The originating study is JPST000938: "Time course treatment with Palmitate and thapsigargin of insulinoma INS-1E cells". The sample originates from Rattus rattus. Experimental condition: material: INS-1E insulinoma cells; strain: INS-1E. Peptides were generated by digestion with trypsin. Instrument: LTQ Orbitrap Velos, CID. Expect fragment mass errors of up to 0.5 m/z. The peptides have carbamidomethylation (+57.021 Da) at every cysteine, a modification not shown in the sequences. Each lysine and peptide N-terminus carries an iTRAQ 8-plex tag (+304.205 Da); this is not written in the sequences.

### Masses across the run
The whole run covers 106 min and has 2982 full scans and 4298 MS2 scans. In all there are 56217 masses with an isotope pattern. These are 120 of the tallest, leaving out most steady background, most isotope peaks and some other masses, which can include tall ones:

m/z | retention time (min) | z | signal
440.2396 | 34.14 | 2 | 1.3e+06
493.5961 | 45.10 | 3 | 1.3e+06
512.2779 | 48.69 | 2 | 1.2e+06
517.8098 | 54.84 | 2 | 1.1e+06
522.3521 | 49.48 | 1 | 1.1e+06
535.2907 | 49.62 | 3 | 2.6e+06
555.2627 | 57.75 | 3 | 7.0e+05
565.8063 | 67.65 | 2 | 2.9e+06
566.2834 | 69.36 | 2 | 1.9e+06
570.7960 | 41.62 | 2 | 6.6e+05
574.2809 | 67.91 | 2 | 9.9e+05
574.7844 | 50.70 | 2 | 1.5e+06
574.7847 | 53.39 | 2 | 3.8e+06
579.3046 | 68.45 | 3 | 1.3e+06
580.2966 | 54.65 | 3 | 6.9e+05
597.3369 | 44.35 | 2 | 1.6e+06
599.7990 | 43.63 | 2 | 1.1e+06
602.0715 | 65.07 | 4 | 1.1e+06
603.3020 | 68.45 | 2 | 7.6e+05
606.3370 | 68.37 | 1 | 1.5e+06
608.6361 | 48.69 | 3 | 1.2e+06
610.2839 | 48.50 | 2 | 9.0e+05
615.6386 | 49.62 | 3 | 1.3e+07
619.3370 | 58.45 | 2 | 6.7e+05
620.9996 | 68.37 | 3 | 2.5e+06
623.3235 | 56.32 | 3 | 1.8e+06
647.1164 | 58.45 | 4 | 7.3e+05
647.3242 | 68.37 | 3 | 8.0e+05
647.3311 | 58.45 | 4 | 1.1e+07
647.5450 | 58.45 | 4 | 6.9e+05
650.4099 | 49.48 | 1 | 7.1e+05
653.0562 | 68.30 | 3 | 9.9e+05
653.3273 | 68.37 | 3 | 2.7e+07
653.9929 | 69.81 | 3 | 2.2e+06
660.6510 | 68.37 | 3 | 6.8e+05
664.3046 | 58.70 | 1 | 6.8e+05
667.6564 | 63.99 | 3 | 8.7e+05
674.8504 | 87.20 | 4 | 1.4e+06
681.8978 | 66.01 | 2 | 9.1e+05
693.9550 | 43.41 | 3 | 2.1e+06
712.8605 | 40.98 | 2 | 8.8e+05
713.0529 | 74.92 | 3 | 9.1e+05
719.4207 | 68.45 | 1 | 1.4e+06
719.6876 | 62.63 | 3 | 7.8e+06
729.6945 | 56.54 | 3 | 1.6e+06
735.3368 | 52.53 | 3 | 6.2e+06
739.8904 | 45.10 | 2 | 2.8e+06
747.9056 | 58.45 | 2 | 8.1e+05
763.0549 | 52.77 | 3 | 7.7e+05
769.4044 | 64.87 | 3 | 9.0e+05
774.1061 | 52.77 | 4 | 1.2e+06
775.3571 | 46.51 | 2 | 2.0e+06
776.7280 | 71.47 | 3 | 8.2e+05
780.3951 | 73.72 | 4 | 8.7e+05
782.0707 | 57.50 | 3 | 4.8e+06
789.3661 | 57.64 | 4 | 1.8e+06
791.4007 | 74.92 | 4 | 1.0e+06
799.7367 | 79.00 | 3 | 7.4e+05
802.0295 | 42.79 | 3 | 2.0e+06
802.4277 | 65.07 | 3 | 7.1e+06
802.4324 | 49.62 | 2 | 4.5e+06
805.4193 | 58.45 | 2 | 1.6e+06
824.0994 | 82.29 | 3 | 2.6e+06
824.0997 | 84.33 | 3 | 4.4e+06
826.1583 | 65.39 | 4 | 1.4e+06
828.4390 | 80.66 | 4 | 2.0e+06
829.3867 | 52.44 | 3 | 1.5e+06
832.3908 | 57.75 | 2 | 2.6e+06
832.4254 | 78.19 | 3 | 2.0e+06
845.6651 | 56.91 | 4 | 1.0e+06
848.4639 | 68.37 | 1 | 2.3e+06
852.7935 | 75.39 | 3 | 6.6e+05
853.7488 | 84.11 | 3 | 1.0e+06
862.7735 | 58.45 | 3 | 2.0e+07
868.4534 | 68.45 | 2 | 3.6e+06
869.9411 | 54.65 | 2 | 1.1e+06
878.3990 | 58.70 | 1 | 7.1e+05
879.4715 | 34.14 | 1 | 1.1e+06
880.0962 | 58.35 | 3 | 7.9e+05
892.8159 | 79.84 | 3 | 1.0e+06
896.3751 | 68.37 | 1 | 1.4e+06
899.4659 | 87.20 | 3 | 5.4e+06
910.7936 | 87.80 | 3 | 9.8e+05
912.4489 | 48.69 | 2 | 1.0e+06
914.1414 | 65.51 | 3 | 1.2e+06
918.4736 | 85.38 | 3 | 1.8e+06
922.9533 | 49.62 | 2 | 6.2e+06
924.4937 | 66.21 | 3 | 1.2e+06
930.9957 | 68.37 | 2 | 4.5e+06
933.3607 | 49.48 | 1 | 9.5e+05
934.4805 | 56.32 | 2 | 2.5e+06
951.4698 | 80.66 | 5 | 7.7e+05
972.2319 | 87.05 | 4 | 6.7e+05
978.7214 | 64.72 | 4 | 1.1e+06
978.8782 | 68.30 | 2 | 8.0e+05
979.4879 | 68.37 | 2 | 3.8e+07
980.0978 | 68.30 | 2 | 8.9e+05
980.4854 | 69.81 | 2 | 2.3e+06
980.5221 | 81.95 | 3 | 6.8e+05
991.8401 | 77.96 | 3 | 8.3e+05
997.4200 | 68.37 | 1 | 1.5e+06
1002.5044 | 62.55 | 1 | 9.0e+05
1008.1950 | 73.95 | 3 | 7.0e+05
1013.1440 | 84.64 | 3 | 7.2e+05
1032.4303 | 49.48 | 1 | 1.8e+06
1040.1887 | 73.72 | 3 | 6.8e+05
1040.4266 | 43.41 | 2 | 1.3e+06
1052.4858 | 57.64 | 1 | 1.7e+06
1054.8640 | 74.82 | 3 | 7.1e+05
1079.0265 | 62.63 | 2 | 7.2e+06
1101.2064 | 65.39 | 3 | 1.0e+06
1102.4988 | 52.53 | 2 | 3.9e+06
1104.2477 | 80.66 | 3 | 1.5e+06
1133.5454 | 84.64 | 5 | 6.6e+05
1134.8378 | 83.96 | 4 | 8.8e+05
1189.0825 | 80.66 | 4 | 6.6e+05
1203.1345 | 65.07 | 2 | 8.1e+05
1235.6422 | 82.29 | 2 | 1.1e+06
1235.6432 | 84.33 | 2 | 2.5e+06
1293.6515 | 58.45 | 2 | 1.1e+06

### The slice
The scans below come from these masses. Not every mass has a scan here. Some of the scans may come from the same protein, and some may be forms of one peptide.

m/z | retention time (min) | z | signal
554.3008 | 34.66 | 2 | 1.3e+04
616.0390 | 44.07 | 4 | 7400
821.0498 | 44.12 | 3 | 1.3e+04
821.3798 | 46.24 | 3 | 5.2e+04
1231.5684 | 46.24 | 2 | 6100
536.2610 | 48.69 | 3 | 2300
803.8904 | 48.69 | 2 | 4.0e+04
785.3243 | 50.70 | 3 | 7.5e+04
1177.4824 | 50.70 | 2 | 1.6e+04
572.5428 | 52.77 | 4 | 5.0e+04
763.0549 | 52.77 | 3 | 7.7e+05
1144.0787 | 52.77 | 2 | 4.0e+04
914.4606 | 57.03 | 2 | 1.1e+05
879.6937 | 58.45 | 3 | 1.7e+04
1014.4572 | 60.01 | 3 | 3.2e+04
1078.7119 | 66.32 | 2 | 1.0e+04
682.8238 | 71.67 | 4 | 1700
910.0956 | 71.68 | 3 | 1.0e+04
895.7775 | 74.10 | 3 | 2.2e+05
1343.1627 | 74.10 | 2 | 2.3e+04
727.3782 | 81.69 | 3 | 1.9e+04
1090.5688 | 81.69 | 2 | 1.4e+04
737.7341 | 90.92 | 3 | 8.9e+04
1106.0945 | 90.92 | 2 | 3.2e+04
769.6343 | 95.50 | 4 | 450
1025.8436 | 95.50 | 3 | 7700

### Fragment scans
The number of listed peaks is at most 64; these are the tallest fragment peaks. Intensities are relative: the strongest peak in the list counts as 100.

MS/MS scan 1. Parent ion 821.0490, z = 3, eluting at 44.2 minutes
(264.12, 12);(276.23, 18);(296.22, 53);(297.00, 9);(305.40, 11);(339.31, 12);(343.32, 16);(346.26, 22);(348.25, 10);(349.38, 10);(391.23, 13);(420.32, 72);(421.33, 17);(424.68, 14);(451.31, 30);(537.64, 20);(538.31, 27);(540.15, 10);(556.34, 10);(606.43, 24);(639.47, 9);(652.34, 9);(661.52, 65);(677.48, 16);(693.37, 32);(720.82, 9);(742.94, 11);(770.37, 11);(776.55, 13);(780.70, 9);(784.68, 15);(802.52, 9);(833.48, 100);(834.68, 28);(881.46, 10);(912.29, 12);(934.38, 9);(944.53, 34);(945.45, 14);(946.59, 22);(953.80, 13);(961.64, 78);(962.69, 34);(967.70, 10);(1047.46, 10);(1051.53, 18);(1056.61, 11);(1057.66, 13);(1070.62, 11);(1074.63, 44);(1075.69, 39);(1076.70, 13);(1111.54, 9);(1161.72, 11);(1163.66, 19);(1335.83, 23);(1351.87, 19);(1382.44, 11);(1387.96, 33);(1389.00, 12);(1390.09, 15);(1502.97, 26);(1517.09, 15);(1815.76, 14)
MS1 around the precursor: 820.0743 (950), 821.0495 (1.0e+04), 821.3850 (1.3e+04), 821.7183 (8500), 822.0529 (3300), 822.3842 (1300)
What it could be:
  DGESHDEPESLQGDTTLGNR (0.99)
From: Cell division cycle and apoptosis regulator protein 1 (Ccar1, D4A2P1, Rattus norvegicus)
Ions assigned:
(264.12, 12) <?>;(276.23, 18) <?>;(296.22, 53) <?>;(297.00, 9) <?>;(305.40, 11) <?>;(339.31, 12) <?>;(343.32, 16) <?>;(346.26, 22) <y3>;(348.25, 10) <?>;(349.38, 10) <?>;(391.23, 13) <?>;(420.32, 72) <b1>;(421.33, 17) <b1 13C>;(424.68, 14) <?>;(451.31, 30) <?>;(537.64, 20) <?>;(538.31, 27) <?>;(540.15, 10) <?>;(556.34, 10) <?>;(606.43, 24) <b3>;(639.47, 9) <?>;(652.34, 9) <?>;(661.52, 65) <y6>;(677.48, 16) <?>;(693.37, 32) <b4>;(720.82, 9) <?>;(742.94, 11) <?>;(770.37, 11) <?>;(776.55, 13) <y7>;(780.70, 9) <?>;(784.68, 15) <?>;(802.52, 9) <a5>;(833.48, 100) <y8>;(834.68, 28) <?>;(881.46, 10) <?>;(912.29, 12) <?>;(934.38, 9) <?>;(944.53, 34) <y9-NH3>;(945.45, 14) <?>;(946.59, 22) <?>;(953.80, 13) <?>;(961.64, 78) <y9>;(962.69, 34) <y9 13C>;(967.70, 10) <?>;(1047.46, 10) <?>;(1051.53, 18) <?>;(1056.61, 11) <b7-H2O or y10-H2O>;(1057.66, 13) <y10-NH3>;(1070.62, 11) <?>;(1074.63, 44) <y10>;(1075.69, 39) <?>;(1076.70, 13) <?>;(1111.54, 9) <?>;(1161.72, 11) <y11>;(1163.66, 19) <?>;(1335.83, 23) <?>;(1351.87, 19) <?>;(1382.44, 11) <?>;(1387.96, 33) <y13>;(1389.00, 12) <y13 13C>;(1390.09, 15) <?>;(1502.97, 26) <?>;(1517.09, 15) <?>;(1815.76, 14) <?>

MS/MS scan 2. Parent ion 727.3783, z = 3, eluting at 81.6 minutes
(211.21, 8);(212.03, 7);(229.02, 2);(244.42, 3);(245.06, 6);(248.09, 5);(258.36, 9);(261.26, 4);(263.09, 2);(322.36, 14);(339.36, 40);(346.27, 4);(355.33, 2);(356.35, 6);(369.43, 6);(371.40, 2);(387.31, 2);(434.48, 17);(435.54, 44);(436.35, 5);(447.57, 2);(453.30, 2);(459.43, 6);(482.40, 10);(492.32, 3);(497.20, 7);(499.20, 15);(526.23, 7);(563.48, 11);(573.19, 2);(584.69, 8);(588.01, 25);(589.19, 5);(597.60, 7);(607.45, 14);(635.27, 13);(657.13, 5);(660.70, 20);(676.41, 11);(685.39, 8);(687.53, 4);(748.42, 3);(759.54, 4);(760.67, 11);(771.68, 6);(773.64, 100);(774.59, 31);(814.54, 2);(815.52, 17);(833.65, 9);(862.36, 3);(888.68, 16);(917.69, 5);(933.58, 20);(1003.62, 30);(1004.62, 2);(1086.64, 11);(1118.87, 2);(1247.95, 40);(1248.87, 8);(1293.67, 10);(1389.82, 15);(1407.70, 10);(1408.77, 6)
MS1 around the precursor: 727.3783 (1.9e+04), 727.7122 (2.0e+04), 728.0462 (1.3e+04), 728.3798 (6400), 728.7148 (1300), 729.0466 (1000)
What it could be:
  EIILDDDECPLQIFR (0.99)
From: Afadin (Afdn, O35889, Rattus norvegicus)
Ions assigned:
(211.21, 8) <?>;(212.03, 7) <?>;(229.02, 2) <?>;(244.42, 3) <?>;(245.06, 6) <?>;(248.09, 5) <?>;(258.36, 9) <?>;(261.26, 4) <?>;(263.09, 2) <?>;(322.36, 14) <y2>;(339.36, 40) <?>;(346.27, 4) <?>;(355.33, 2) <?>;(356.35, 6) <?>;(369.43, 6) <?>;(371.40, 2) <?>;(387.31, 2) <?>;(434.48, 17) <b1>;(435.54, 44) <y3>;(436.35, 5) <y3 13C>;(447.57, 2) <?>;(453.30, 2) <?>;(459.43, 6) <?>;(482.40, 10) <?>;(492.32, 3) <?>;(497.20, 7) <?>;(499.20, 15) <?>;(526.23, 7) <?>;(563.48, 11) <y4>;(573.19, 2) <?>;(584.69, 8) <?>;(588.01, 25) <?>;(589.19, 5) <?>;(597.60, 7) <?>;(607.45, 14) <?>;(635.27, 13) <?>;(657.13, 5) <?>;(660.70, 20) <b3>;(676.41, 11) <y5>;(685.39, 8) <?>;(687.53, 4) <?>;(748.42, 3) <?>;(759.54, 4) <?>;(760.67, 11) <?>;(771.68, 6) <?>;(773.64, 100) <y6 or b4>;(774.59, 31) <?>;(814.54, 2) <?>;(815.52, 17) <?>;(833.65, 9) <?>;(862.36, 3) <?>;(888.68, 16) <b5>;(917.69, 5) <?>;(933.58, 20) <y7>;(1003.62, 30) <b6 or b14^2>;(1004.62, 2) <?>;(1086.64, 11) <?>;(1118.87, 2) <b7>;(1247.95, 40) <b8>;(1248.87, 8) <b8 13C>;(1293.67, 10) <?>;(1389.82, 15) <b9-H2O or y11-H2O>;(1407.70, 10) <y11 or b9>;(1408.77, 6) <?>

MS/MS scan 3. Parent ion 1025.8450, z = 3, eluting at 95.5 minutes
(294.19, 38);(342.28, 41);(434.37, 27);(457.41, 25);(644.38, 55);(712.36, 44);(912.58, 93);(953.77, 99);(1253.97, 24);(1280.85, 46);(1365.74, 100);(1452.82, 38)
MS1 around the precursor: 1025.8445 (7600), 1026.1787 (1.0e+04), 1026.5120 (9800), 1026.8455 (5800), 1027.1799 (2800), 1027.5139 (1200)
What it could be:
  LM(ox)AESTGLELSDEVAALLAEDVCYR (0.90)
From: TAF6-like RNA polymerase II p300/CBP-associated factor-associated factor 65 kDa subunit 6L (Taf6l, A0A9K3Y8B8, Rattus norvegicus)
Ions assigned:
(294.19, 38) <?>;(342.28, 41) <?>;(434.37, 27) <?>;(457.41, 25) <?>;(644.38, 55) <?>;(712.36, 44) <y5>;(912.58, 93) <y7 or y16^2>;(953.77, 99) <b6>;(1253.97, 24) <?>;(1280.85, 46) <y11>;(1365.74, 100) <b10>;(1452.82, 38) <b11>

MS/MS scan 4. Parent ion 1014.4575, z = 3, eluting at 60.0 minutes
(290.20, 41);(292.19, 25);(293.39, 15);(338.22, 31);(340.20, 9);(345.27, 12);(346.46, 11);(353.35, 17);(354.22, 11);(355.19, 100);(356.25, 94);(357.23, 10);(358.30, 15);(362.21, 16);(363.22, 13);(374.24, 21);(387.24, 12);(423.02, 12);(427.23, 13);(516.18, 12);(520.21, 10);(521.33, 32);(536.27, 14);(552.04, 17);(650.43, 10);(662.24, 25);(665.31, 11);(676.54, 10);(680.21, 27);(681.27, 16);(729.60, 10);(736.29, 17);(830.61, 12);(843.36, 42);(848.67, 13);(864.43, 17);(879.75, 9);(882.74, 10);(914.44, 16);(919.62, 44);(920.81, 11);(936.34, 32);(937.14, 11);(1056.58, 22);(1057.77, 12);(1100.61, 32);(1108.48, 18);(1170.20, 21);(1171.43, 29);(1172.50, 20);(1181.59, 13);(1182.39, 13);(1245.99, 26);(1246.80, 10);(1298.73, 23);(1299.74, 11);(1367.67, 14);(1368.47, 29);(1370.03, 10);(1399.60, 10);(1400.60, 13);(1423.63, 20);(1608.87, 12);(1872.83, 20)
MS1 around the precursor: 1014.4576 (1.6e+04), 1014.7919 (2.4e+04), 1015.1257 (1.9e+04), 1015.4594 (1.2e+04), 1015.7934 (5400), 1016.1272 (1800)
What it could be:
  TDRLEHLESQELDEQAYQEDEC (0.99)
From: Transcription factor ETV6 (Etv6, Q3KRD1, Rattus norvegicus)
Ions assigned:
(290.20, 41) <y2-H2O>;(292.19, 25) <?>;(293.39, 15) <?>;(338.22, 31) <?>;(340.20, 9) <?>;(345.27, 12) <?>;(346.46, 11) <?>;(353.35, 17) <?>;(354.22, 11) <?>;(355.19, 100) <?>;(356.25, 94) <?>;(357.23, 10) <?>;(358.30, 15) <?>;(362.21, 16) <?>;(363.22, 13) <?>;(374.24, 21) <?>;(387.24, 12) <?>;(423.02, 12) <y3>;(427.23, 13) <?>;(516.18, 12) <?>;(520.21, 10) <?>;(521.33, 32) <b2>;(536.27, 14) <?>;(552.04, 17) <?>;(650.43, 10) <?>;(662.24, 25) <y5-H2O>;(665.31, 11) <?>;(676.54, 10) <?>;(680.21, 27) <y5>;(681.27, 16) <y5 13C>;(729.60, 10) <?>;(736.29, 17) <?>;(830.61, 12) <?>;(843.36, 42) <y6>;(848.67, 13) <?>;(864.43, 17) <?>;(879.75, 9) <y21^3>;(882.74, 10) <?>;(914.44, 16) <y7>;(919.62, 44) <b5>;(920.81, 11) <b5 13C>;(936.34, 32) <b13^2>;(937.14, 11) <?>;(1056.58, 22) <b6>;(1057.77, 12) <b6 13C>;(1100.61, 32) <?>;(1108.48, 18) <?>;(1170.20, 21) <?>;(1171.43, 29) <y9>;(1172.50, 20) <y9 13C>;(1181.59, 13) <b17^2>;(1182.39, 13) <?>;(1245.99, 26) <b18^2>;(1246.80, 10) <?>;(1298.73, 23) <b8>;(1299.74, 11) <b8 13C>;(1367.67, 14) <b20^2 or b9-H2O>;(1368.47, 29) <?>;(1370.03, 10) <?>;(1399.60, 10) <y11>;(1400.60, 13) <?>;(1423.63, 20) <?>;(1608.87, 12) <?>;(1872.83, 20) <y15>

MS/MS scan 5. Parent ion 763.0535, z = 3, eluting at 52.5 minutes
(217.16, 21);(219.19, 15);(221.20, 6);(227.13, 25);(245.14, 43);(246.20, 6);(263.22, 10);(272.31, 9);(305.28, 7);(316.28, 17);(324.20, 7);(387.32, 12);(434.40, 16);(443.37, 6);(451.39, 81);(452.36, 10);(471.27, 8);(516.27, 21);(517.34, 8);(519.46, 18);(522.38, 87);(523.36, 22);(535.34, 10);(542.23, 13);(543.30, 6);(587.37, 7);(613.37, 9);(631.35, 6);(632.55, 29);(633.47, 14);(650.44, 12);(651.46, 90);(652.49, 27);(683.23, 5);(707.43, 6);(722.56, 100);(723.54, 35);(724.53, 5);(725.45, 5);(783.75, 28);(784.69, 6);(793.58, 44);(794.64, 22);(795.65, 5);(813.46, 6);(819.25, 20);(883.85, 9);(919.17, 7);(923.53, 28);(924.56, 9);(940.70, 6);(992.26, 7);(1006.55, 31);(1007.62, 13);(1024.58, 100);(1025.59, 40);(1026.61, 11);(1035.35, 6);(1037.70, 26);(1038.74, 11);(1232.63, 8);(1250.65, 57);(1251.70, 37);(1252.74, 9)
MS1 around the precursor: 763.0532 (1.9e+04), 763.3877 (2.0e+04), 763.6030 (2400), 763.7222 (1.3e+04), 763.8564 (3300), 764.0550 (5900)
What it could be:
  ETDGSETPEPFAAEAK (0.99)
From: Staphylococcal nuclease domain-containing protein 1 (Snd1, Q66X93, Rattus norvegicus)
Ions assigned:
(217.16, 21) <?>;(219.19, 15) <?>;(221.20, 6) <?>;(227.13, 25) <?>;(245.14, 43) <?>;(246.20, 6) <?>;(263.22, 10) <?>;(272.31, 9) <?>;(305.28, 7) <?>;(316.28, 17) <?>;(324.20, 7) <?>;(387.32, 12) <?>;(434.40, 16) <b1 or y1-NH3>;(443.37, 6) <?>;(451.39, 81) <y1>;(452.36, 10) <y1 13C>;(471.27, 8) <?>;(516.27, 21) <?>;(517.34, 8) <?>;(519.46, 18) <y7^2>;(522.38, 87) <y2>;(523.36, 22) <y2 13C>;(535.34, 10) <b2>;(542.23, 13) <?>;(543.30, 6) <?>;(587.37, 7) <?>;(613.37, 9) <?>;(631.35, 6) <?>;(632.55, 29) <y9^2>;(633.47, 14) <?>;(650.44, 12) <b3>;(651.46, 90) <y3>;(652.49, 27) <y3 13C>;(683.23, 5) <y10^2>;(707.43, 6) <b4>;(722.56, 100) <y4>;(723.54, 35) <y4 13C>;(724.53, 5) <?>;(725.45, 5) <?>;(783.75, 28) <b12^2>;(784.69, 6) <?>;(793.58, 44) <y5>;(794.64, 22) <y5 13C>;(795.65, 5) <?>;(813.46, 6) <?>;(819.25, 20) <b13^2>;(883.85, 9) <b14^2>;(919.17, 7) <?>;(923.53, 28) <b6>;(924.56, 9) <b6 13C>;(940.70, 6) <y6>;(992.26, 7) <?>;(1006.55, 31) <b7-H2O>;(1007.62, 13) <b7-H2O 13C>;(1024.58, 100) <b7>;(1025.59, 40) <b7 13C>;(1026.61, 11) <?>;(1035.35, 6) <?>;(1037.70, 26) <y7>;(1038.74, 11) <y7 13C>;(1232.63, 8) <b9-H2O>;(1250.65, 57) <b9>;(1251.70, 37) <b9 13C>;(1252.74, 9) <?>

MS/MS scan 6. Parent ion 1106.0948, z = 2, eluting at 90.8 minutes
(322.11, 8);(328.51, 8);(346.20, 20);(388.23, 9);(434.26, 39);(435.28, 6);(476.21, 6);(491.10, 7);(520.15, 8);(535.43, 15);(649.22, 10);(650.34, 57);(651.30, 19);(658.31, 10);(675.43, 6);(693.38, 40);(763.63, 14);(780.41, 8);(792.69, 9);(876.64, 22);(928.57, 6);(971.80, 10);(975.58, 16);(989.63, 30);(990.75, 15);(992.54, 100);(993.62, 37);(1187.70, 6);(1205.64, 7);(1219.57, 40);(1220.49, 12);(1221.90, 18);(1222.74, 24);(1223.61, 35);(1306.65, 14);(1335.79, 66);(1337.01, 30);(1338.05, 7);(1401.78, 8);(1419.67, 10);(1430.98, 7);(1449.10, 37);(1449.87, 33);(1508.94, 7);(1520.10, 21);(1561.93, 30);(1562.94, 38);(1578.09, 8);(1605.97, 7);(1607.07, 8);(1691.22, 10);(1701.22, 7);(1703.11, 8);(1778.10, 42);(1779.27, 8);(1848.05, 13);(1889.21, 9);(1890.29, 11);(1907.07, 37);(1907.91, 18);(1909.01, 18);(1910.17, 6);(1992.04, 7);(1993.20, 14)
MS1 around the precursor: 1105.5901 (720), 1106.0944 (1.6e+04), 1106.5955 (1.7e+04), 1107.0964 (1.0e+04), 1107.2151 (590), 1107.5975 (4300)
What it could be:
  ETDLLLDDSLVSLFGNR (0.99)
From: Peroxiredoxin-5, mitochondrial (Prdx5, Q9R063, Rattus norvegicus)
Ions assigned:
(322.11, 8) <?>;(328.51, 8) <?>;(346.20, 20) <y3>;(388.23, 9) <?>;(434.26, 39) <b1>;(435.28, 6) <b1 13C>;(476.21, 6) <y4-NH3>;(491.10, 7) <?>;(520.15, 8) <?>;(535.43, 15) <b2>;(649.22, 10) <?>;(650.34, 57) <b3>;(651.30, 19) <b3 13C>;(658.31, 10) <?>;(675.43, 6) <y6-H2O>;(693.38, 40) <y6>;(763.63, 14) <b4>;(780.41, 8) <?>;(792.69, 9) <y7>;(876.64, 22) <b5>;(928.57, 6) <?>;(971.80, 10) <b6-H2O>;(975.58, 16) <y9-NH3>;(989.63, 30) <b6>;(990.75, 15) <b6 13C>;(992.54, 100) <y9>;(993.62, 37) <y9 13C>;(1187.70, 6) <?>;(1205.64, 7) <y11-NH3>;(1219.57, 40) <b8>;(1220.49, 12) <b8 13C>;(1221.90, 18) <?>;(1222.74, 24) <y11>;(1223.61, 35) <?>;(1306.65, 14) <b9>;(1335.79, 66) <y12>;(1337.01, 30) <?>;(1338.05, 7) <?>;(1401.78, 8) <b10-H2O>;(1419.67, 10) <b10>;(1430.98, 7) <y13-H2O>;(1449.10, 37) <y13>;(1449.87, 33) <?>;(1508.94, 7) <?>;(1520.10, 21) <?>;(1561.93, 30) <y14>;(1562.94, 38) <?>;(1578.09, 8) <?>;(1605.97, 7) <b12>;(1607.07, 8) <b12 13C>;(1691.22, 10) <?>;(1701.22, 7) <?>;(1703.11, 8) <?>;(1778.10, 42) <y16>;(1779.27, 8) <y16 13C>;(1848.05, 13) <b14-H2O>;(1889.21, 9) <?>;(1890.29, 11) <?>;(1907.07, 37) <?>;(1907.91, 18) <?>;(1909.01, 18) <?>;(1910.17, 6) <?>;(1992.04, 7) <?>;(1993.20, 14) <?>

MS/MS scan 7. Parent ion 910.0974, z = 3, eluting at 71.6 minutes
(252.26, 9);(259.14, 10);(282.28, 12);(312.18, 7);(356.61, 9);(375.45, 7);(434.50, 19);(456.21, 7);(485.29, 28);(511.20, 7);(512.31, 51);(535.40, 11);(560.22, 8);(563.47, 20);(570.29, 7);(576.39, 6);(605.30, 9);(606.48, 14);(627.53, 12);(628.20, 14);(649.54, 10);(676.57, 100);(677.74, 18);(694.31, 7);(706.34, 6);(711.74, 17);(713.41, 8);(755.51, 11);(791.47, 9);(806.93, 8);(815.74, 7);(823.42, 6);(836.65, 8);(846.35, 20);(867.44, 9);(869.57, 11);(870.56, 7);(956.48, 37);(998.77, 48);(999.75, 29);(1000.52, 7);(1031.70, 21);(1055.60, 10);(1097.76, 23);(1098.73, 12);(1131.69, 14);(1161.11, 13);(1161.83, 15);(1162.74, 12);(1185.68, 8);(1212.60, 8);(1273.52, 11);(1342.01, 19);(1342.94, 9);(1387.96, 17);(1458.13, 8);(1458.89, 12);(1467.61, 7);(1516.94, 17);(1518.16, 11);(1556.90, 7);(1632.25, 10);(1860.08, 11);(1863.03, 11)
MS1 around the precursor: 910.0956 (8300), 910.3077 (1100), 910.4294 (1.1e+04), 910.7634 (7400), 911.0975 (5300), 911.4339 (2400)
What it could be:
  EEIPEEELNEDVEEIDHAER (0.99)
From: Plasma membrane calcium-transporting ATPase 2 (Atp2b2, P11506, Rattus norvegicus)
Ions assigned:
(252.26, 9) <?>;(259.14, 10) <?>;(282.28, 12) <?>;(312.18, 7) <?>;(356.61, 9) <?>;(375.45, 7) <y3>;(434.50, 19) <b1>;(456.21, 7) <?>;(485.29, 28) <?>;(511.20, 7) <?>;(512.31, 51) <y4>;(535.40, 11) <?>;(560.22, 8) <?>;(563.47, 20) <b2>;(570.29, 7) <?>;(576.39, 6) <?>;(605.30, 9) <?>;(606.48, 14) <?>;(627.53, 12) <y5>;(628.20, 14) <?>;(649.54, 10) <?>;(676.57, 100) <b3>;(677.74, 18) <b3 13C>;(694.31, 7) <?>;(706.34, 6) <?>;(711.74, 17) <?>;(713.41, 8) <?>;(755.51, 11) <?>;(791.47, 9) <?>;(806.93, 8) <?>;(815.74, 7) <?>;(823.42, 6) <?>;(836.65, 8) <?>;(846.35, 20) <?>;(867.44, 9) <?>;(869.57, 11) <y7>;(870.56, 7) <y7 13C>;(956.48, 37) <?>;(998.77, 48) <y8>;(999.75, 29) <y8 13C>;(1000.52, 7) <?>;(1031.70, 21) <b6>;(1055.60, 10) <?>;(1097.76, 23) <y9>;(1098.73, 12) <y9 13C>;(1131.69, 14) <?>;(1161.11, 13) <?>;(1161.83, 15) <?>;(1162.74, 12) <?>;(1185.68, 8) <?>;(1212.60, 8) <y10>;(1273.52, 11) <?>;(1342.01, 19) <?>;(1342.94, 9) <?>;(1387.96, 17) <b9>;(1458.13, 8) <?>;(1458.89, 12) <?>;(1467.61, 7) <?>;(1516.94, 17) <b10>;(1518.16, 11) <?>;(1556.90, 7) <?>;(1632.25, 10) <?>;(1860.08, 11) <b13>;(1863.03, 11) <?>

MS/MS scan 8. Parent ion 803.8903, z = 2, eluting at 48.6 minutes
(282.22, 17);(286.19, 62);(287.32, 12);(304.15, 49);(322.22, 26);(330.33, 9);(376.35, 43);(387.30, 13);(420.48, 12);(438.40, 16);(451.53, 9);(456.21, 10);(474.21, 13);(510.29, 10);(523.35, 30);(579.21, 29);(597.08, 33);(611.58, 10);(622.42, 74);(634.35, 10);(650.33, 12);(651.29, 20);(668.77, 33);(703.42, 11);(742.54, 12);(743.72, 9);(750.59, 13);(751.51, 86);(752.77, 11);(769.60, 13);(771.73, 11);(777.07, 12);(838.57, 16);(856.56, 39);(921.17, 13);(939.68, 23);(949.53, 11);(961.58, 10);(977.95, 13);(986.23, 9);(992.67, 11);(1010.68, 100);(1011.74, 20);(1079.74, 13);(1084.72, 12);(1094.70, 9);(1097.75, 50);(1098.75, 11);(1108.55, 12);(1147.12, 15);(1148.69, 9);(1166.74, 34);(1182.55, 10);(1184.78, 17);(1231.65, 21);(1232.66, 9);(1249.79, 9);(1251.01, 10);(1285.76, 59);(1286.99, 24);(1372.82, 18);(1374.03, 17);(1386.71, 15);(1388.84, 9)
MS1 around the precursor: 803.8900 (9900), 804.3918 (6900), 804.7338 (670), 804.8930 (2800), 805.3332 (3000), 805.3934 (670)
What it could be:
  AFVESTASSTSES (0.99)
From: Regulator of G-protein signaling 17 (Predicted), isoform CRA_a (Rgs17, A6KIP2, Rattus norvegicus)
Ions assigned:
(282.22, 17) <?>;(286.19, 62) <?>;(287.32, 12) <?>;(304.15, 49) <?>;(322.22, 26) <y3>;(330.33, 9) <?>;(376.35, 43) <b1>;(387.30, 13) <?>;(420.48, 12) <?>;(438.40, 16) <?>;(451.53, 9) <?>;(456.21, 10) <?>;(474.21, 13) <?>;(510.29, 10) <y5>;(523.35, 30) <b2>;(579.21, 29) <?>;(597.08, 33) <y6>;(611.58, 10) <?>;(622.42, 74) <b3>;(634.35, 10) <?>;(650.33, 12) <y7-H2O>;(651.29, 20) <?>;(668.77, 33) <?>;(703.42, 11) <?>;(742.54, 12) <?>;(743.72, 9) <?>;(750.59, 13) <?>;(751.51, 86) <b4>;(752.77, 11) <?>;(769.60, 13) <y8>;(771.73, 11) <?>;(777.07, 12) <?>;(838.57, 16) <b5>;(856.56, 39) <y9>;(921.17, 13) <?>;(939.68, 23) <b6>;(949.53, 11) <?>;(961.58, 10) <?>;(977.95, 13) <?>;(986.23, 9) <?>;(992.67, 11) <b7-H2O>;(1010.68, 100) <b7>;(1011.74, 20) <b7 13C>;(1079.74, 13) <b8-H2O>;(1084.72, 12) <y11>;(1094.70, 9) <?>;(1097.75, 50) <b8>;(1098.75, 11) <b8 13C>;(1108.55, 12) <?>;(1147.12, 15) <?>;(1148.69, 9) <?>;(1166.74, 34) <b9-H2O>;(1182.55, 10) <?>;(1184.78, 17) <b9>;(1231.65, 21) <y12>;(1232.66, 9) <y12 13C>;(1249.79, 9) <?>;(1251.01, 10) <?>;(1285.76, 59) <b10>;(1286.99, 24) <?>;(1372.82, 18) <b11>;(1374.03, 17) <?>;(1386.71, 15) <?>;(1388.84, 9) <?>

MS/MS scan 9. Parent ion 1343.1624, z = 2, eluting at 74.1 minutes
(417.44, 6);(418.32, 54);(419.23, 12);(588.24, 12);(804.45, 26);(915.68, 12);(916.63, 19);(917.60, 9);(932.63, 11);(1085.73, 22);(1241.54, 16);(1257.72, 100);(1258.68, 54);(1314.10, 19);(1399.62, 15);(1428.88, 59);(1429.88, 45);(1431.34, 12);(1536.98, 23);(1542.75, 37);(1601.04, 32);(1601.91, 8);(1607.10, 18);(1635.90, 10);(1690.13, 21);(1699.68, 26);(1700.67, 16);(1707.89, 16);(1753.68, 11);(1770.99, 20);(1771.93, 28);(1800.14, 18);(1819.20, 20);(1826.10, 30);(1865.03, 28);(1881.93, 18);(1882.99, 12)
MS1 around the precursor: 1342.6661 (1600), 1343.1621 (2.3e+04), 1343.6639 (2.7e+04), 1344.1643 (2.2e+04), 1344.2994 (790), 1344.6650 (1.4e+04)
What it could be:
  LVATDGAFSM(ox)DGDVAPLQEICR (0.90)
From: Glycine C-acetyltransferase (Gcat, A0A0G2K2Q2, Rattus norvegicus)
Ions assigned:
(417.44, 6) <?>;(418.32, 54) <b1>;(419.23, 12) <b1 13C>;(588.24, 12) <b3>;(804.45, 26) <b5>;(915.68, 12) <y7>;(916.63, 19) <?>;(917.60, 9) <?>;(932.63, 11) <b7>;(1085.73, 22) <y9>;(1241.54, 16) <?>;(1257.72, 100) <y11>;(1258.68, 54) <y11 13C>;(1314.10, 19) <?>;(1399.62, 15) <?>;(1428.88, 59) <b11>;(1429.88, 45) <b11 13C>;(1431.34, 12) <?>;(1536.98, 23) <?>;(1542.75, 37) <?>;(1601.04, 32) <b13>;(1601.91, 8) <b13 13C>;(1607.10, 18) <y14>;(1635.90, 10) <?>;(1690.13, 21) <?>;(1699.68, 26) <?>;(1700.67, 16) <?>;(1707.89, 16) <?>;(1753.68, 11) <y15>;(1770.99, 20) <b15>;(1771.93, 28) <?>;(1800.14, 18) <?>;(1819.20, 20) <?>;(1826.10, 30) <?>;(1865.03, 28) <y17-NH3>;(1881.93, 18) <y17>;(1882.99, 12) <y17 13C>

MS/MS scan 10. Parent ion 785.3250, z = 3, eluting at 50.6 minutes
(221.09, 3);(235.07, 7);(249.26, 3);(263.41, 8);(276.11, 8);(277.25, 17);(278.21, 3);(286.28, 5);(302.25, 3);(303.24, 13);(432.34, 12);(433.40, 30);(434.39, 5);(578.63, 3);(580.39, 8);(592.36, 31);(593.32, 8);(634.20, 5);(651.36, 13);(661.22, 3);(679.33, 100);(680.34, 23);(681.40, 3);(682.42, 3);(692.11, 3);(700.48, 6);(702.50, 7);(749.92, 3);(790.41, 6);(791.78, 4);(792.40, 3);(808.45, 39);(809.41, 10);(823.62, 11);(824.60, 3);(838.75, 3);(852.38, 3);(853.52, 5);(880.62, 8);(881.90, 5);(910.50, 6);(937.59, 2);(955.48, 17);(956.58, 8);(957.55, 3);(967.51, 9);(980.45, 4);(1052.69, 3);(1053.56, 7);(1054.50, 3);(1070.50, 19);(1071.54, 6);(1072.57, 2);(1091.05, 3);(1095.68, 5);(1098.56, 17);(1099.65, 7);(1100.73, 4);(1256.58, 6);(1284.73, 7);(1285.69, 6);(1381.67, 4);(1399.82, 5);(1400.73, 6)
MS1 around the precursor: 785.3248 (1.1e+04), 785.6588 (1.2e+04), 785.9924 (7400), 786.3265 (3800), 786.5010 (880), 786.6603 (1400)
What it could be:
  QM(ox)ADGGW(diox)GEDFESCEQR (0.90)
From: Lanosterol synthase (Lss, P48450, Rattus norvegicus)
Ions assigned:
(221.09, 3) <?>;(235.07, 7) <?>;(249.26, 3) <?>;(263.41, 8) <?>;(276.11, 8) <?>;(277.25, 17) <?>;(278.21, 3) <?>;(286.28, 5) <y2-NH3>;(302.25, 3) <?>;(303.24, 13) <y2>;(432.34, 12) <y3>;(433.40, 30) <b1>;(434.39, 5) <b1 13C>;(578.63, 3) <?>;(580.39, 8) <b2>;(592.36, 31) <y4>;(593.32, 8) <y4 13C>;(634.20, 5) <?>;(651.36, 13) <b3>;(661.22, 3) <?>;(679.33, 100) <y5>;(680.34, 23) <y5 13C>;(681.40, 3) <?>;(682.42, 3) <?>;(692.11, 3) <?>;(700.48, 6) <b10^2>;(702.50, 7) <?>;(749.92, 3) <?>;(790.41, 6) <y6-H2O>;(791.78, 4) <?>;(792.40, 3) <?>;(808.45, 39) <y6>;(809.41, 10) <y6 13C>;(823.62, 11) <b5>;(824.60, 3) <b5 13C>;(838.75, 3) <?>;(852.38, 3) <y14^2>;(853.52, 5) <?>;(880.62, 8) <b6>;(881.90, 5) <b13^2>;(910.50, 6) <?>;(937.59, 2) <?>;(955.48, 17) <y7>;(956.58, 8) <y7 13C>;(957.55, 3) <?>;(967.51, 9) <?>;(980.45, 4) <?>;(1052.69, 3) <?>;(1053.56, 7) <?>;(1054.50, 3) <?>;(1070.50, 19) <y8>;(1071.54, 6) <y8 13C>;(1072.57, 2) <?>;(1091.05, 3) <?>;(1095.68, 5) <?>;(1098.56, 17) <b7>;(1099.65, 7) <b7 13C>;(1100.73, 4) <?>;(1256.58, 6) <y10>;(1284.73, 7) <b9>;(1285.69, 6) <b9 13C>;(1381.67, 4) <b10-H2O>;(1399.82, 5) <?>;(1400.73, 6) <?>

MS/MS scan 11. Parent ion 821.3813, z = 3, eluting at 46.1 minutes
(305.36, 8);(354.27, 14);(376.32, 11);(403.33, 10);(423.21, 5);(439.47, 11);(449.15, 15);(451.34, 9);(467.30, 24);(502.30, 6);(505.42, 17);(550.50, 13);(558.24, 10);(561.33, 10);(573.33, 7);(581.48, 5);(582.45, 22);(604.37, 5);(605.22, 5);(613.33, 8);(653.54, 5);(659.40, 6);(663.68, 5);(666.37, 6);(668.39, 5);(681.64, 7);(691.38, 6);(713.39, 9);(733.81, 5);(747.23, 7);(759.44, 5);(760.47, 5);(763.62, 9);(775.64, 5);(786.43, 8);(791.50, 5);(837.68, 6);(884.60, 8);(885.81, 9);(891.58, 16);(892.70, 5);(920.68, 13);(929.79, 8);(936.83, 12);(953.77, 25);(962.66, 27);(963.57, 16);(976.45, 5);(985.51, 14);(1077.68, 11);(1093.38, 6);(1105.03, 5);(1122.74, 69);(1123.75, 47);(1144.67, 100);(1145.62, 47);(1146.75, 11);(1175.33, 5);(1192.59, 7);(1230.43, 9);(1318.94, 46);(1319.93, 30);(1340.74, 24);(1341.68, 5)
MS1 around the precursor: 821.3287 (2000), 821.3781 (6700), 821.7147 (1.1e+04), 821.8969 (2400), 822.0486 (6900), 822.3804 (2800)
What it could be:
  AEEEQACPVPQEEEEEVR (0.90)
From: Adiponectin receptor 1 (Adipor1, Q6P746, Rattus norvegicus)
Ions assigned:
(305.36, 8) <?>;(354.27, 14) <?>;(376.32, 11) <b1>;(403.33, 10) <y3>;(423.21, 5) <?>;(439.47, 11) <?>;(449.15, 15) <?>;(451.34, 9) <?>;(467.30, 24) <?>;(502.30, 6) <?>;(505.42, 17) <b2>;(550.50, 13) <?>;(558.24, 10) <?>;(561.33, 10) <?>;(573.33, 7) <?>;(581.48, 5) <?>;(582.45, 22) <?>;(604.37, 5) <?>;(605.22, 5) <?>;(613.33, 8) <?>;(653.54, 5) <?>;(659.40, 6) <?>;(663.68, 5) <?>;(666.37, 6) <?>;(668.39, 5) <?>;(681.64, 7) <?>;(691.38, 6) <?>;(713.39, 9) <?>;(733.81, 5) <?>;(747.23, 7) <?>;(759.44, 5) <?>;(760.47, 5) <?>;(763.62, 9) <b11-H2O^2 or b4>;(775.64, 5) <?>;(786.43, 8) <y13^2>;(791.50, 5) <?>;(837.68, 6) <?>;(884.60, 8) <?>;(885.81, 9) <?>;(891.58, 16) <b5>;(892.70, 5) <?>;(920.68, 13) <?>;(929.79, 8) <?>;(936.83, 12) <?>;(953.77, 25) <?>;(962.66, 27) <b6>;(963.57, 16) <b6 13C>;(976.45, 5) <?>;(985.51, 14) <?>;(1077.68, 11) <?>;(1093.38, 6) <?>;(1105.03, 5) <?>;(1122.74, 69) <b7>;(1123.75, 47) <b7 13C>;(1144.67, 100) <y9 or b17^2>;(1145.62, 47) <?>;(1146.75, 11) <?>;(1175.33, 5) <?>;(1192.59, 7) <?>;(1230.43, 9) <?>;(1318.94, 46) <b9>;(1319.93, 30) <b9 13C>;(1340.74, 24) <y11>;(1341.68, 5) <y11 13C>

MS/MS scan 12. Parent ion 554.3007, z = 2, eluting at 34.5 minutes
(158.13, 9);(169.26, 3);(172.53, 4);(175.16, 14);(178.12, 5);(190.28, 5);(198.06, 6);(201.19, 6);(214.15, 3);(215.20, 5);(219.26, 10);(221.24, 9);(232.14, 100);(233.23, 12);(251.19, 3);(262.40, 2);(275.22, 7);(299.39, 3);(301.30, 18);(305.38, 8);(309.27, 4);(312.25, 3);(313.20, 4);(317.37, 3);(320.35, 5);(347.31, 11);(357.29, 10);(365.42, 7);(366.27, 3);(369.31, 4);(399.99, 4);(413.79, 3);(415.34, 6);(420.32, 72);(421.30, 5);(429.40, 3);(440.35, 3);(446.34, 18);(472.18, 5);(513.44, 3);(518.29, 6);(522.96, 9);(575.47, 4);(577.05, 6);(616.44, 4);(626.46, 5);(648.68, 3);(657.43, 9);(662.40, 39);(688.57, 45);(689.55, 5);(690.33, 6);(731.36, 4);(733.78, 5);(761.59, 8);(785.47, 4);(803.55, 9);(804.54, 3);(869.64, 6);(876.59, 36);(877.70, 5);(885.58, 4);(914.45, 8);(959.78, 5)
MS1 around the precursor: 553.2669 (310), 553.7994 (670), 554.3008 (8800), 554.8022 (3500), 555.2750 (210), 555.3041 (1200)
What it could be:
  DLEVDGR (0.99)
From: small monomeric GTPase (Rab9b, D3ZP15, Rattus norvegicus)
Ions assigned:
(158.13, 9) <y1-NH3>;(169.26, 3) <?>;(172.53, 4) <?>;(175.16, 14) <y1>;(178.12, 5) <?>;(190.28, 5) <?>;(198.06, 6) <?>;(201.19, 6) <?>;(214.15, 3) <y2-H2O>;(215.20, 5) <?>;(219.26, 10) <?>;(221.24, 9) <?>;(232.14, 100) <y2>;(233.23, 12) <?>;(251.19, 3) <?>;(262.40, 2) <?>;(275.22, 7) <?>;(299.39, 3) <?>;(301.30, 18) <?>;(305.38, 8) <?>;(309.27, 4) <?>;(312.25, 3) <?>;(313.20, 4) <?>;(317.37, 3) <?>;(320.35, 5) <?>;(347.31, 11) <y3>;(357.29, 10) <?>;(365.42, 7) <?>;(366.27, 3) <?>;(369.31, 4) <?>;(399.99, 4) <?>;(413.79, 3) <?>;(415.34, 6) <?>;(420.32, 72) <b1>;(421.30, 5) <b1 13C>;(429.40, 3) <y4-NH3>;(440.35, 3) <?>;(446.34, 18) <y4>;(472.18, 5) <?>;(513.44, 3) <?>;(518.29, 6) <?>;(522.96, 9) <?>;(575.47, 4) <y5>;(577.05, 6) <?>;(616.44, 4) <?>;(626.46, 5) <?>;(648.68, 3) <?>;(657.43, 9) <?>;(662.40, 39) <b3>;(688.57, 45) <y6>;(689.55, 5) <y6 13C>;(690.33, 6) <?>;(731.36, 4) <?>;(733.78, 5) <?>;(761.59, 8) <b4>;(785.47, 4) <?>;(803.55, 9) <?>;(804.54, 3) <?>;(869.64, 6) <?>;(876.59, 36) <b5>;(877.70, 5) <b5 13C>;(885.58, 4) <?>;(914.45, 8) <?>;(959.78, 5) <?>

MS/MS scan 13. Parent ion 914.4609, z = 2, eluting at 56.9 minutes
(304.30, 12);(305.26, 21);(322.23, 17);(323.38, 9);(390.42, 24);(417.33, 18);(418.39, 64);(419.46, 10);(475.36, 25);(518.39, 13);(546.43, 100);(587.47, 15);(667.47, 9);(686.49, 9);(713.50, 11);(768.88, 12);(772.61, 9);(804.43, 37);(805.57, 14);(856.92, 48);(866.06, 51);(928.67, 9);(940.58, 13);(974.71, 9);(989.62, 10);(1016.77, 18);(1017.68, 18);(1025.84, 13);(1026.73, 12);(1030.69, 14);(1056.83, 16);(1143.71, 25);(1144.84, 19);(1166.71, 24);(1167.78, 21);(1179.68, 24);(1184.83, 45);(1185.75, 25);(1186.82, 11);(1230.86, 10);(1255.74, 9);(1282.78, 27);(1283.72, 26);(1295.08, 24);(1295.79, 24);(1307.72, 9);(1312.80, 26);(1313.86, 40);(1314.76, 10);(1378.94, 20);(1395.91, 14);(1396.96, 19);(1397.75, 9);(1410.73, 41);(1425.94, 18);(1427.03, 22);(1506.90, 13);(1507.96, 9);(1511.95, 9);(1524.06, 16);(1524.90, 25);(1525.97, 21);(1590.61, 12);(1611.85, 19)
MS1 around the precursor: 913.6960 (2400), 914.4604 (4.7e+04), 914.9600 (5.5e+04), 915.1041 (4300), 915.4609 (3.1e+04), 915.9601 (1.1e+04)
What it could be:
  LGAPENSGIST(ph)LER (0.55)
  LGAPENSGIS(ph)TLER (0.40)
Too few site-determining ions to place the modification firmly.
From: FERM, ARHGEF and pleckstrin domain-containing protein 1 (Farp1, F1LYQ8, Rattus norvegicus)
Ions assigned (best match):
(304.30, 12) <y2>;(305.26, 21) <?>;(322.23, 17) <?>;(323.38, 9) <?>;(390.42, 24) <a1>;(417.33, 18) <y3>;(418.39, 64) <b1>;(419.46, 10) <b1 13C>;(475.36, 25) <b2>;(518.39, 13) <a3>;(546.43, 100) <b3>;(587.47, 15) <y5-H3PO4>;(667.47, 9) <?>;(686.49, 9) <?>;(713.50, 11) <?>;(768.88, 12) <?>;(772.61, 9) <b5>;(804.43, 37) <?>;(805.57, 14) <?>;(856.92, 48) <?>;(866.06, 51) <?>;(928.67, 9) <?>;(940.58, 13) <?>;(974.71, 9) <?>;(989.62, 10) <?>;(1016.77, 18) <?>;(1017.68, 18) <?>;(1025.84, 13) <?>;(1026.73, 12) <?>;(1030.69, 14) <b8>;(1056.83, 16) <?>;(1143.71, 25) <b9>;(1144.84, 19) <b9 13C>;(1166.71, 24) <?>;(1167.78, 21) <?>;(1179.68, 24) <?>;(1184.83, 45) <y11-H3PO4>;(1185.75, 25) <?>;(1186.82, 11) <?>;(1230.86, 10) <b10>;(1255.74, 9) <y12-H3PO4>;(1282.78, 27) <y11>;(1283.72, 26) <y11 13C>;(1295.08, 24) <?>;(1295.79, 24) <?>;(1307.72, 9) <?>;(1312.80, 26) <y13-H3PO4>;(1313.86, 40) <b11-H3PO4>;(1314.76, 10) <b11-H3PO4 13C>;(1378.94, 20) <?>;(1395.91, 14) <?>;(1396.96, 19) <?>;(1397.75, 9) <?>;(1410.73, 41) <y13>;(1425.94, 18) <?>;(1427.03, 22) <?>;(1506.90, 13) <b12-H2O>;(1507.96, 9) <b12-H2O 13C>;(1511.95, 9) <?>;(1524.06, 16) <?>;(1524.90, 25) <b12>;(1525.97, 21) <b12 13C>;(1590.61, 12) <?>;(1611.85, 19) <?>

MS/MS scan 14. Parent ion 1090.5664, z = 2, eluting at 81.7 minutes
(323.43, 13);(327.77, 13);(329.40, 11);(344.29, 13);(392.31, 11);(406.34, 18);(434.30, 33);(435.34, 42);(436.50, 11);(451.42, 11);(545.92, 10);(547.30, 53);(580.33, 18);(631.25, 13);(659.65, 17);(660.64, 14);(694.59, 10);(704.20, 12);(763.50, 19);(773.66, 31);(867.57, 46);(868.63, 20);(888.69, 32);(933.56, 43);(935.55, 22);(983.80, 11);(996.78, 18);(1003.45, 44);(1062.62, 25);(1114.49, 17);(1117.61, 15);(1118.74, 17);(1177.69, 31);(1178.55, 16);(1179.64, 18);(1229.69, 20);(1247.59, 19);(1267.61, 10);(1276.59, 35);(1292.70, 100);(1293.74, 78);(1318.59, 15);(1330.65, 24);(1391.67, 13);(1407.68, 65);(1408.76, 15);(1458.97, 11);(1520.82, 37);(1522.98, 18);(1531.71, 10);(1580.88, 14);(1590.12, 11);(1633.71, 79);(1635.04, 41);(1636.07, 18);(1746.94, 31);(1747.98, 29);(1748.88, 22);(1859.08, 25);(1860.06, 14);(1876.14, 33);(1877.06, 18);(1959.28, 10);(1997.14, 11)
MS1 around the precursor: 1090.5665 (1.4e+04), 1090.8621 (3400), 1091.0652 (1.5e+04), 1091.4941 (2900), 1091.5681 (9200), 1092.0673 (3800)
Same neutral mass as scan 2, in a different charge state and at about the same time. The peaks in common include scan 2's b1, b5, b7, b8, y3 and y7.
What it could be:
  EIILDDDECPLQIFR (0.99)
From: Afadin (Afdn, O35889, Rattus norvegicus)
Ions assigned:
(323.43, 13) <?>;(327.77, 13) <?>;(329.40, 11) <?>;(344.29, 13) <?>;(392.31, 11) <?>;(406.34, 18) <a1>;(434.30, 33) <b1>;(435.34, 42) <y3>;(436.50, 11) <y3 13C>;(451.42, 11) <?>;(545.92, 10) <?>;(547.30, 53) <b2>;(580.33, 18) <?>;(631.25, 13) <?>;(659.65, 17) <?>;(660.64, 14) <?>;(694.59, 10) <?>;(704.20, 12) <?>;(763.50, 19) <?>;(773.66, 31) <b4 or y6>;(867.57, 46) <?>;(868.63, 20) <?>;(888.69, 32) <b5>;(933.56, 43) <y7>;(935.55, 22) <?>;(983.80, 11) <?>;(996.78, 18) <?>;(1003.45, 44) <b6>;(1062.62, 25) <y8>;(1114.49, 17) <?>;(1117.61, 15) <?>;(1118.74, 17) <b7>;(1177.69, 31) <y9>;(1178.55, 16) <y9 13C>;(1179.64, 18) <?>;(1229.69, 20) <b8-H2O>;(1247.59, 19) <b8>;(1267.61, 10) <?>;(1276.59, 35) <?>;(1292.70, 100) <y10>;(1293.74, 78) <y10 13C>;(1318.59, 15) <?>;(1330.65, 24) <?>;(1391.67, 13) <?>;(1407.68, 65) <y11>;(1408.76, 15) <y11 13C>;(1458.97, 11) <?>;(1520.82, 37) <y12>;(1522.98, 18) <?>;(1531.71, 10) <?>;(1580.88, 14) <?>;(1590.12, 11) <?>;(1633.71, 79) <y13>;(1635.04, 41) <?>;(1636.07, 18) <?>;(1746.94, 31) <y14>;(1747.98, 29) <y14 13C>;(1748.88, 22) <?>;(1859.08, 25) <b13>;(1860.06, 14) <b13 13C>;(1876.14, 33) <?>;(1877.06, 18) <?>;(1959.28, 10) <?>;(1997.14, 11) <?>

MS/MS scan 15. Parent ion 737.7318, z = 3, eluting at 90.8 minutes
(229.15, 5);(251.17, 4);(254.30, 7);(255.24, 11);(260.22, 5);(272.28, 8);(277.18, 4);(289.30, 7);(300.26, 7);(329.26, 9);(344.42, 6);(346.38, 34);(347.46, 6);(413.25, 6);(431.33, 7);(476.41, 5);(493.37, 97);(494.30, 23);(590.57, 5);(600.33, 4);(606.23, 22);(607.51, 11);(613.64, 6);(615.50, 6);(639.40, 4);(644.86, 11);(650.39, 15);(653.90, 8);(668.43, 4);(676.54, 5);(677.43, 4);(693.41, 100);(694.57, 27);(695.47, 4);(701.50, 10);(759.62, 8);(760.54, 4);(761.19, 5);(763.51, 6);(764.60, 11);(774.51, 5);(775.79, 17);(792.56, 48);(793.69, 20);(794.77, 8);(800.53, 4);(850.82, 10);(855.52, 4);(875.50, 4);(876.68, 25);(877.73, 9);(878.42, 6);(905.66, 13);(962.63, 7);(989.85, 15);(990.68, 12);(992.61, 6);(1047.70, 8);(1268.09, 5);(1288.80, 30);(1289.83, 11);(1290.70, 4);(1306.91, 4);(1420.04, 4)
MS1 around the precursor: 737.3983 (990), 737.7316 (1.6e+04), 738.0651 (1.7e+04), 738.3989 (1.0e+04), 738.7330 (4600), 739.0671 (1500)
Same neutral mass as scan 6, at another charge and at about the same time. The peaks in common include that scan's b5, b6, b9, b10, y3, y6, y7 and y9.
What it could be:
  ETDLLLDDSLVSLFGNR (0.99)
From: Peroxiredoxin-5, mitochondrial (Prdx5, Q9R063, Rattus norvegicus)
Ions assigned:
(229.15, 5) <?>;(251.17, 4) <?>;(254.30, 7) <?>;(255.24, 11) <?>;(260.22, 5) <?>;(272.28, 8) <y2-NH3>;(277.18, 4) <?>;(289.30, 7) <y2>;(300.26, 7) <?>;(329.26, 9) <y3-NH3>;(344.42, 6) <?>;(346.38, 34) <y3>;(347.46, 6) <?>;(413.25, 6) <?>;(431.33, 7) <?>;(476.41, 5) <y4-NH3>;(493.37, 97) <y4>;(494.30, 23) <y4 13C>;(590.57, 5) <?>;(600.33, 4) <?>;(606.23, 22) <y5>;(607.51, 11) <?>;(613.64, 6) <?>;(615.50, 6) <?>;(639.40, 4) <?>;(644.86, 11) <b9-H2O^2>;(650.39, 15) <b3>;(653.90, 8) <b9^2>;(668.43, 4) <y12^2>;(676.54, 5) <y6-NH3>;(677.43, 4) <?>;(693.41, 100) <y6>;(694.57, 27) <y6 13C>;(695.47, 4) <?>;(701.50, 10) <b10-H2O^2>;(759.62, 8) <?>;(760.54, 4) <?>;(761.19, 5) <?>;(763.51, 6) <b4>;(764.60, 11) <?>;(774.51, 5) <y7-H2O>;(775.79, 17) <?>;(792.56, 48) <y7>;(793.69, 20) <y7 13C>;(794.77, 8) <?>;(800.53, 4) <?>;(850.82, 10) <?>;(855.52, 4) <?>;(875.50, 4) <?>;(876.68, 25) <b5>;(877.73, 9) <b5 13C>;(878.42, 6) <?>;(905.66, 13) <y8>;(962.63, 7) <?>;(989.85, 15) <b6>;(990.68, 12) <b6 13C>;(992.61, 6) <y9>;(1047.70, 8) <?>;(1268.09, 5) <?>;(1288.80, 30) <b9-H2O>;(1289.83, 11) <b9-H2O 13C>;(1290.70, 4) <?>;(1306.91, 4) <b9>;(1420.04, 4) <b10>

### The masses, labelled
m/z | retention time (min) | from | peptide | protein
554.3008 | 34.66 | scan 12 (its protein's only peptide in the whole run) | DLEVDGR | Rab9b (rests on one peptide)
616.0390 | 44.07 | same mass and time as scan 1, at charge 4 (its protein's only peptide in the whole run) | DGESHDEPESLQGDTTLGNR | Ccar1 (rests on one peptide)
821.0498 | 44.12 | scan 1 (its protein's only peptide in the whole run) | DGESHDEPESLQGDTTLGNR | Ccar1 (rests on one peptide)
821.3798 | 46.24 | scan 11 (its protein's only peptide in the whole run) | AEEEQACPVPQEEEEEVR | Adipor1 (rests on one peptide)
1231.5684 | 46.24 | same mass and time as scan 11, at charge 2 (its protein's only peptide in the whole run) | AEEEQACPVPQEEEEEVR | Adipor1 (rests on one peptide)
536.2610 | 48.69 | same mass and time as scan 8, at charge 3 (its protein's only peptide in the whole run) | AFVESTASSTSES | Rgs17 (rests on one peptide)
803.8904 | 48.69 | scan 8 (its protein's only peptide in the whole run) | AFVESTASSTSES | Rgs17 (rests on one peptide)
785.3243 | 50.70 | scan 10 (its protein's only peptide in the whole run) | QM(ox)ADGGW(diox)GEDFESCEQR | Lss (rests on one peptide)
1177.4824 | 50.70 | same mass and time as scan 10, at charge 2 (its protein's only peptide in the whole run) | QM(ox)ADGGW(diox)GEDFESCEQR | Lss (rests on one peptide)
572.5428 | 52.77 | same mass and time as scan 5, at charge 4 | ETDGSETPEPFAAEAK | Snd1
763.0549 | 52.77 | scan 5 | ETDGSETPEPFAAEAK | Snd1
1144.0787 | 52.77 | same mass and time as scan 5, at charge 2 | ETDGSETPEPFAAEAK | Snd1
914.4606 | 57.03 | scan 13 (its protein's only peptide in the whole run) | LGAPENSGIST(ph)LER (site uncertain) | Farp1 (rests on one peptide)
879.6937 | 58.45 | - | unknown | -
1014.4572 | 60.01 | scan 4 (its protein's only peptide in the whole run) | TDRLEHLESQELDEQAYQEDEC | Etv6 (rests on one peptide)
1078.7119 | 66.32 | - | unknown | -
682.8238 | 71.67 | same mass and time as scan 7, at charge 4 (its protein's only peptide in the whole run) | EEIPEEELNEDVEEIDHAER | Atp2b2 (rests on one peptide)
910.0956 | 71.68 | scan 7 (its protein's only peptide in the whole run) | EEIPEEELNEDVEEIDHAER | Atp2b2 (rests on one peptide)
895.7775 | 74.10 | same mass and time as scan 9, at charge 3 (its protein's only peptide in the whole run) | LVATDGAFSM(ox)DGDVAPLQEICR | Gcat (rests on one peptide)
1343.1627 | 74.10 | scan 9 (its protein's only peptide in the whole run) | LVATDGAFSM(ox)DGDVAPLQEICR | Gcat (rests on one peptide)
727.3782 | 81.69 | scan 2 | EIILDDDECPLQIFR | Afdn
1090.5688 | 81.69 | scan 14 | EIILDDDECPLQIFR | Afdn
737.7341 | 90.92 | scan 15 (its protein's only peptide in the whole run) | ETDLLLDDSLVSLFGNR | Prdx5 (rests on one peptide)
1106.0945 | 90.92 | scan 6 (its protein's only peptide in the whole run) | ETDLLLDDSLVSLFGNR | Prdx5 (rests on one peptide)
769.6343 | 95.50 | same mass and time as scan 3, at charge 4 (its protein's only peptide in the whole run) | LM(ox)AESTGLELSDEVAALLAEDVCYR | Taf6l (rests on one peptide)
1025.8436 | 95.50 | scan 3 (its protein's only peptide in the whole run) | LM(ox)AESTGLELSDEVAALLAEDVCYR | Taf6l (rests on one peptide)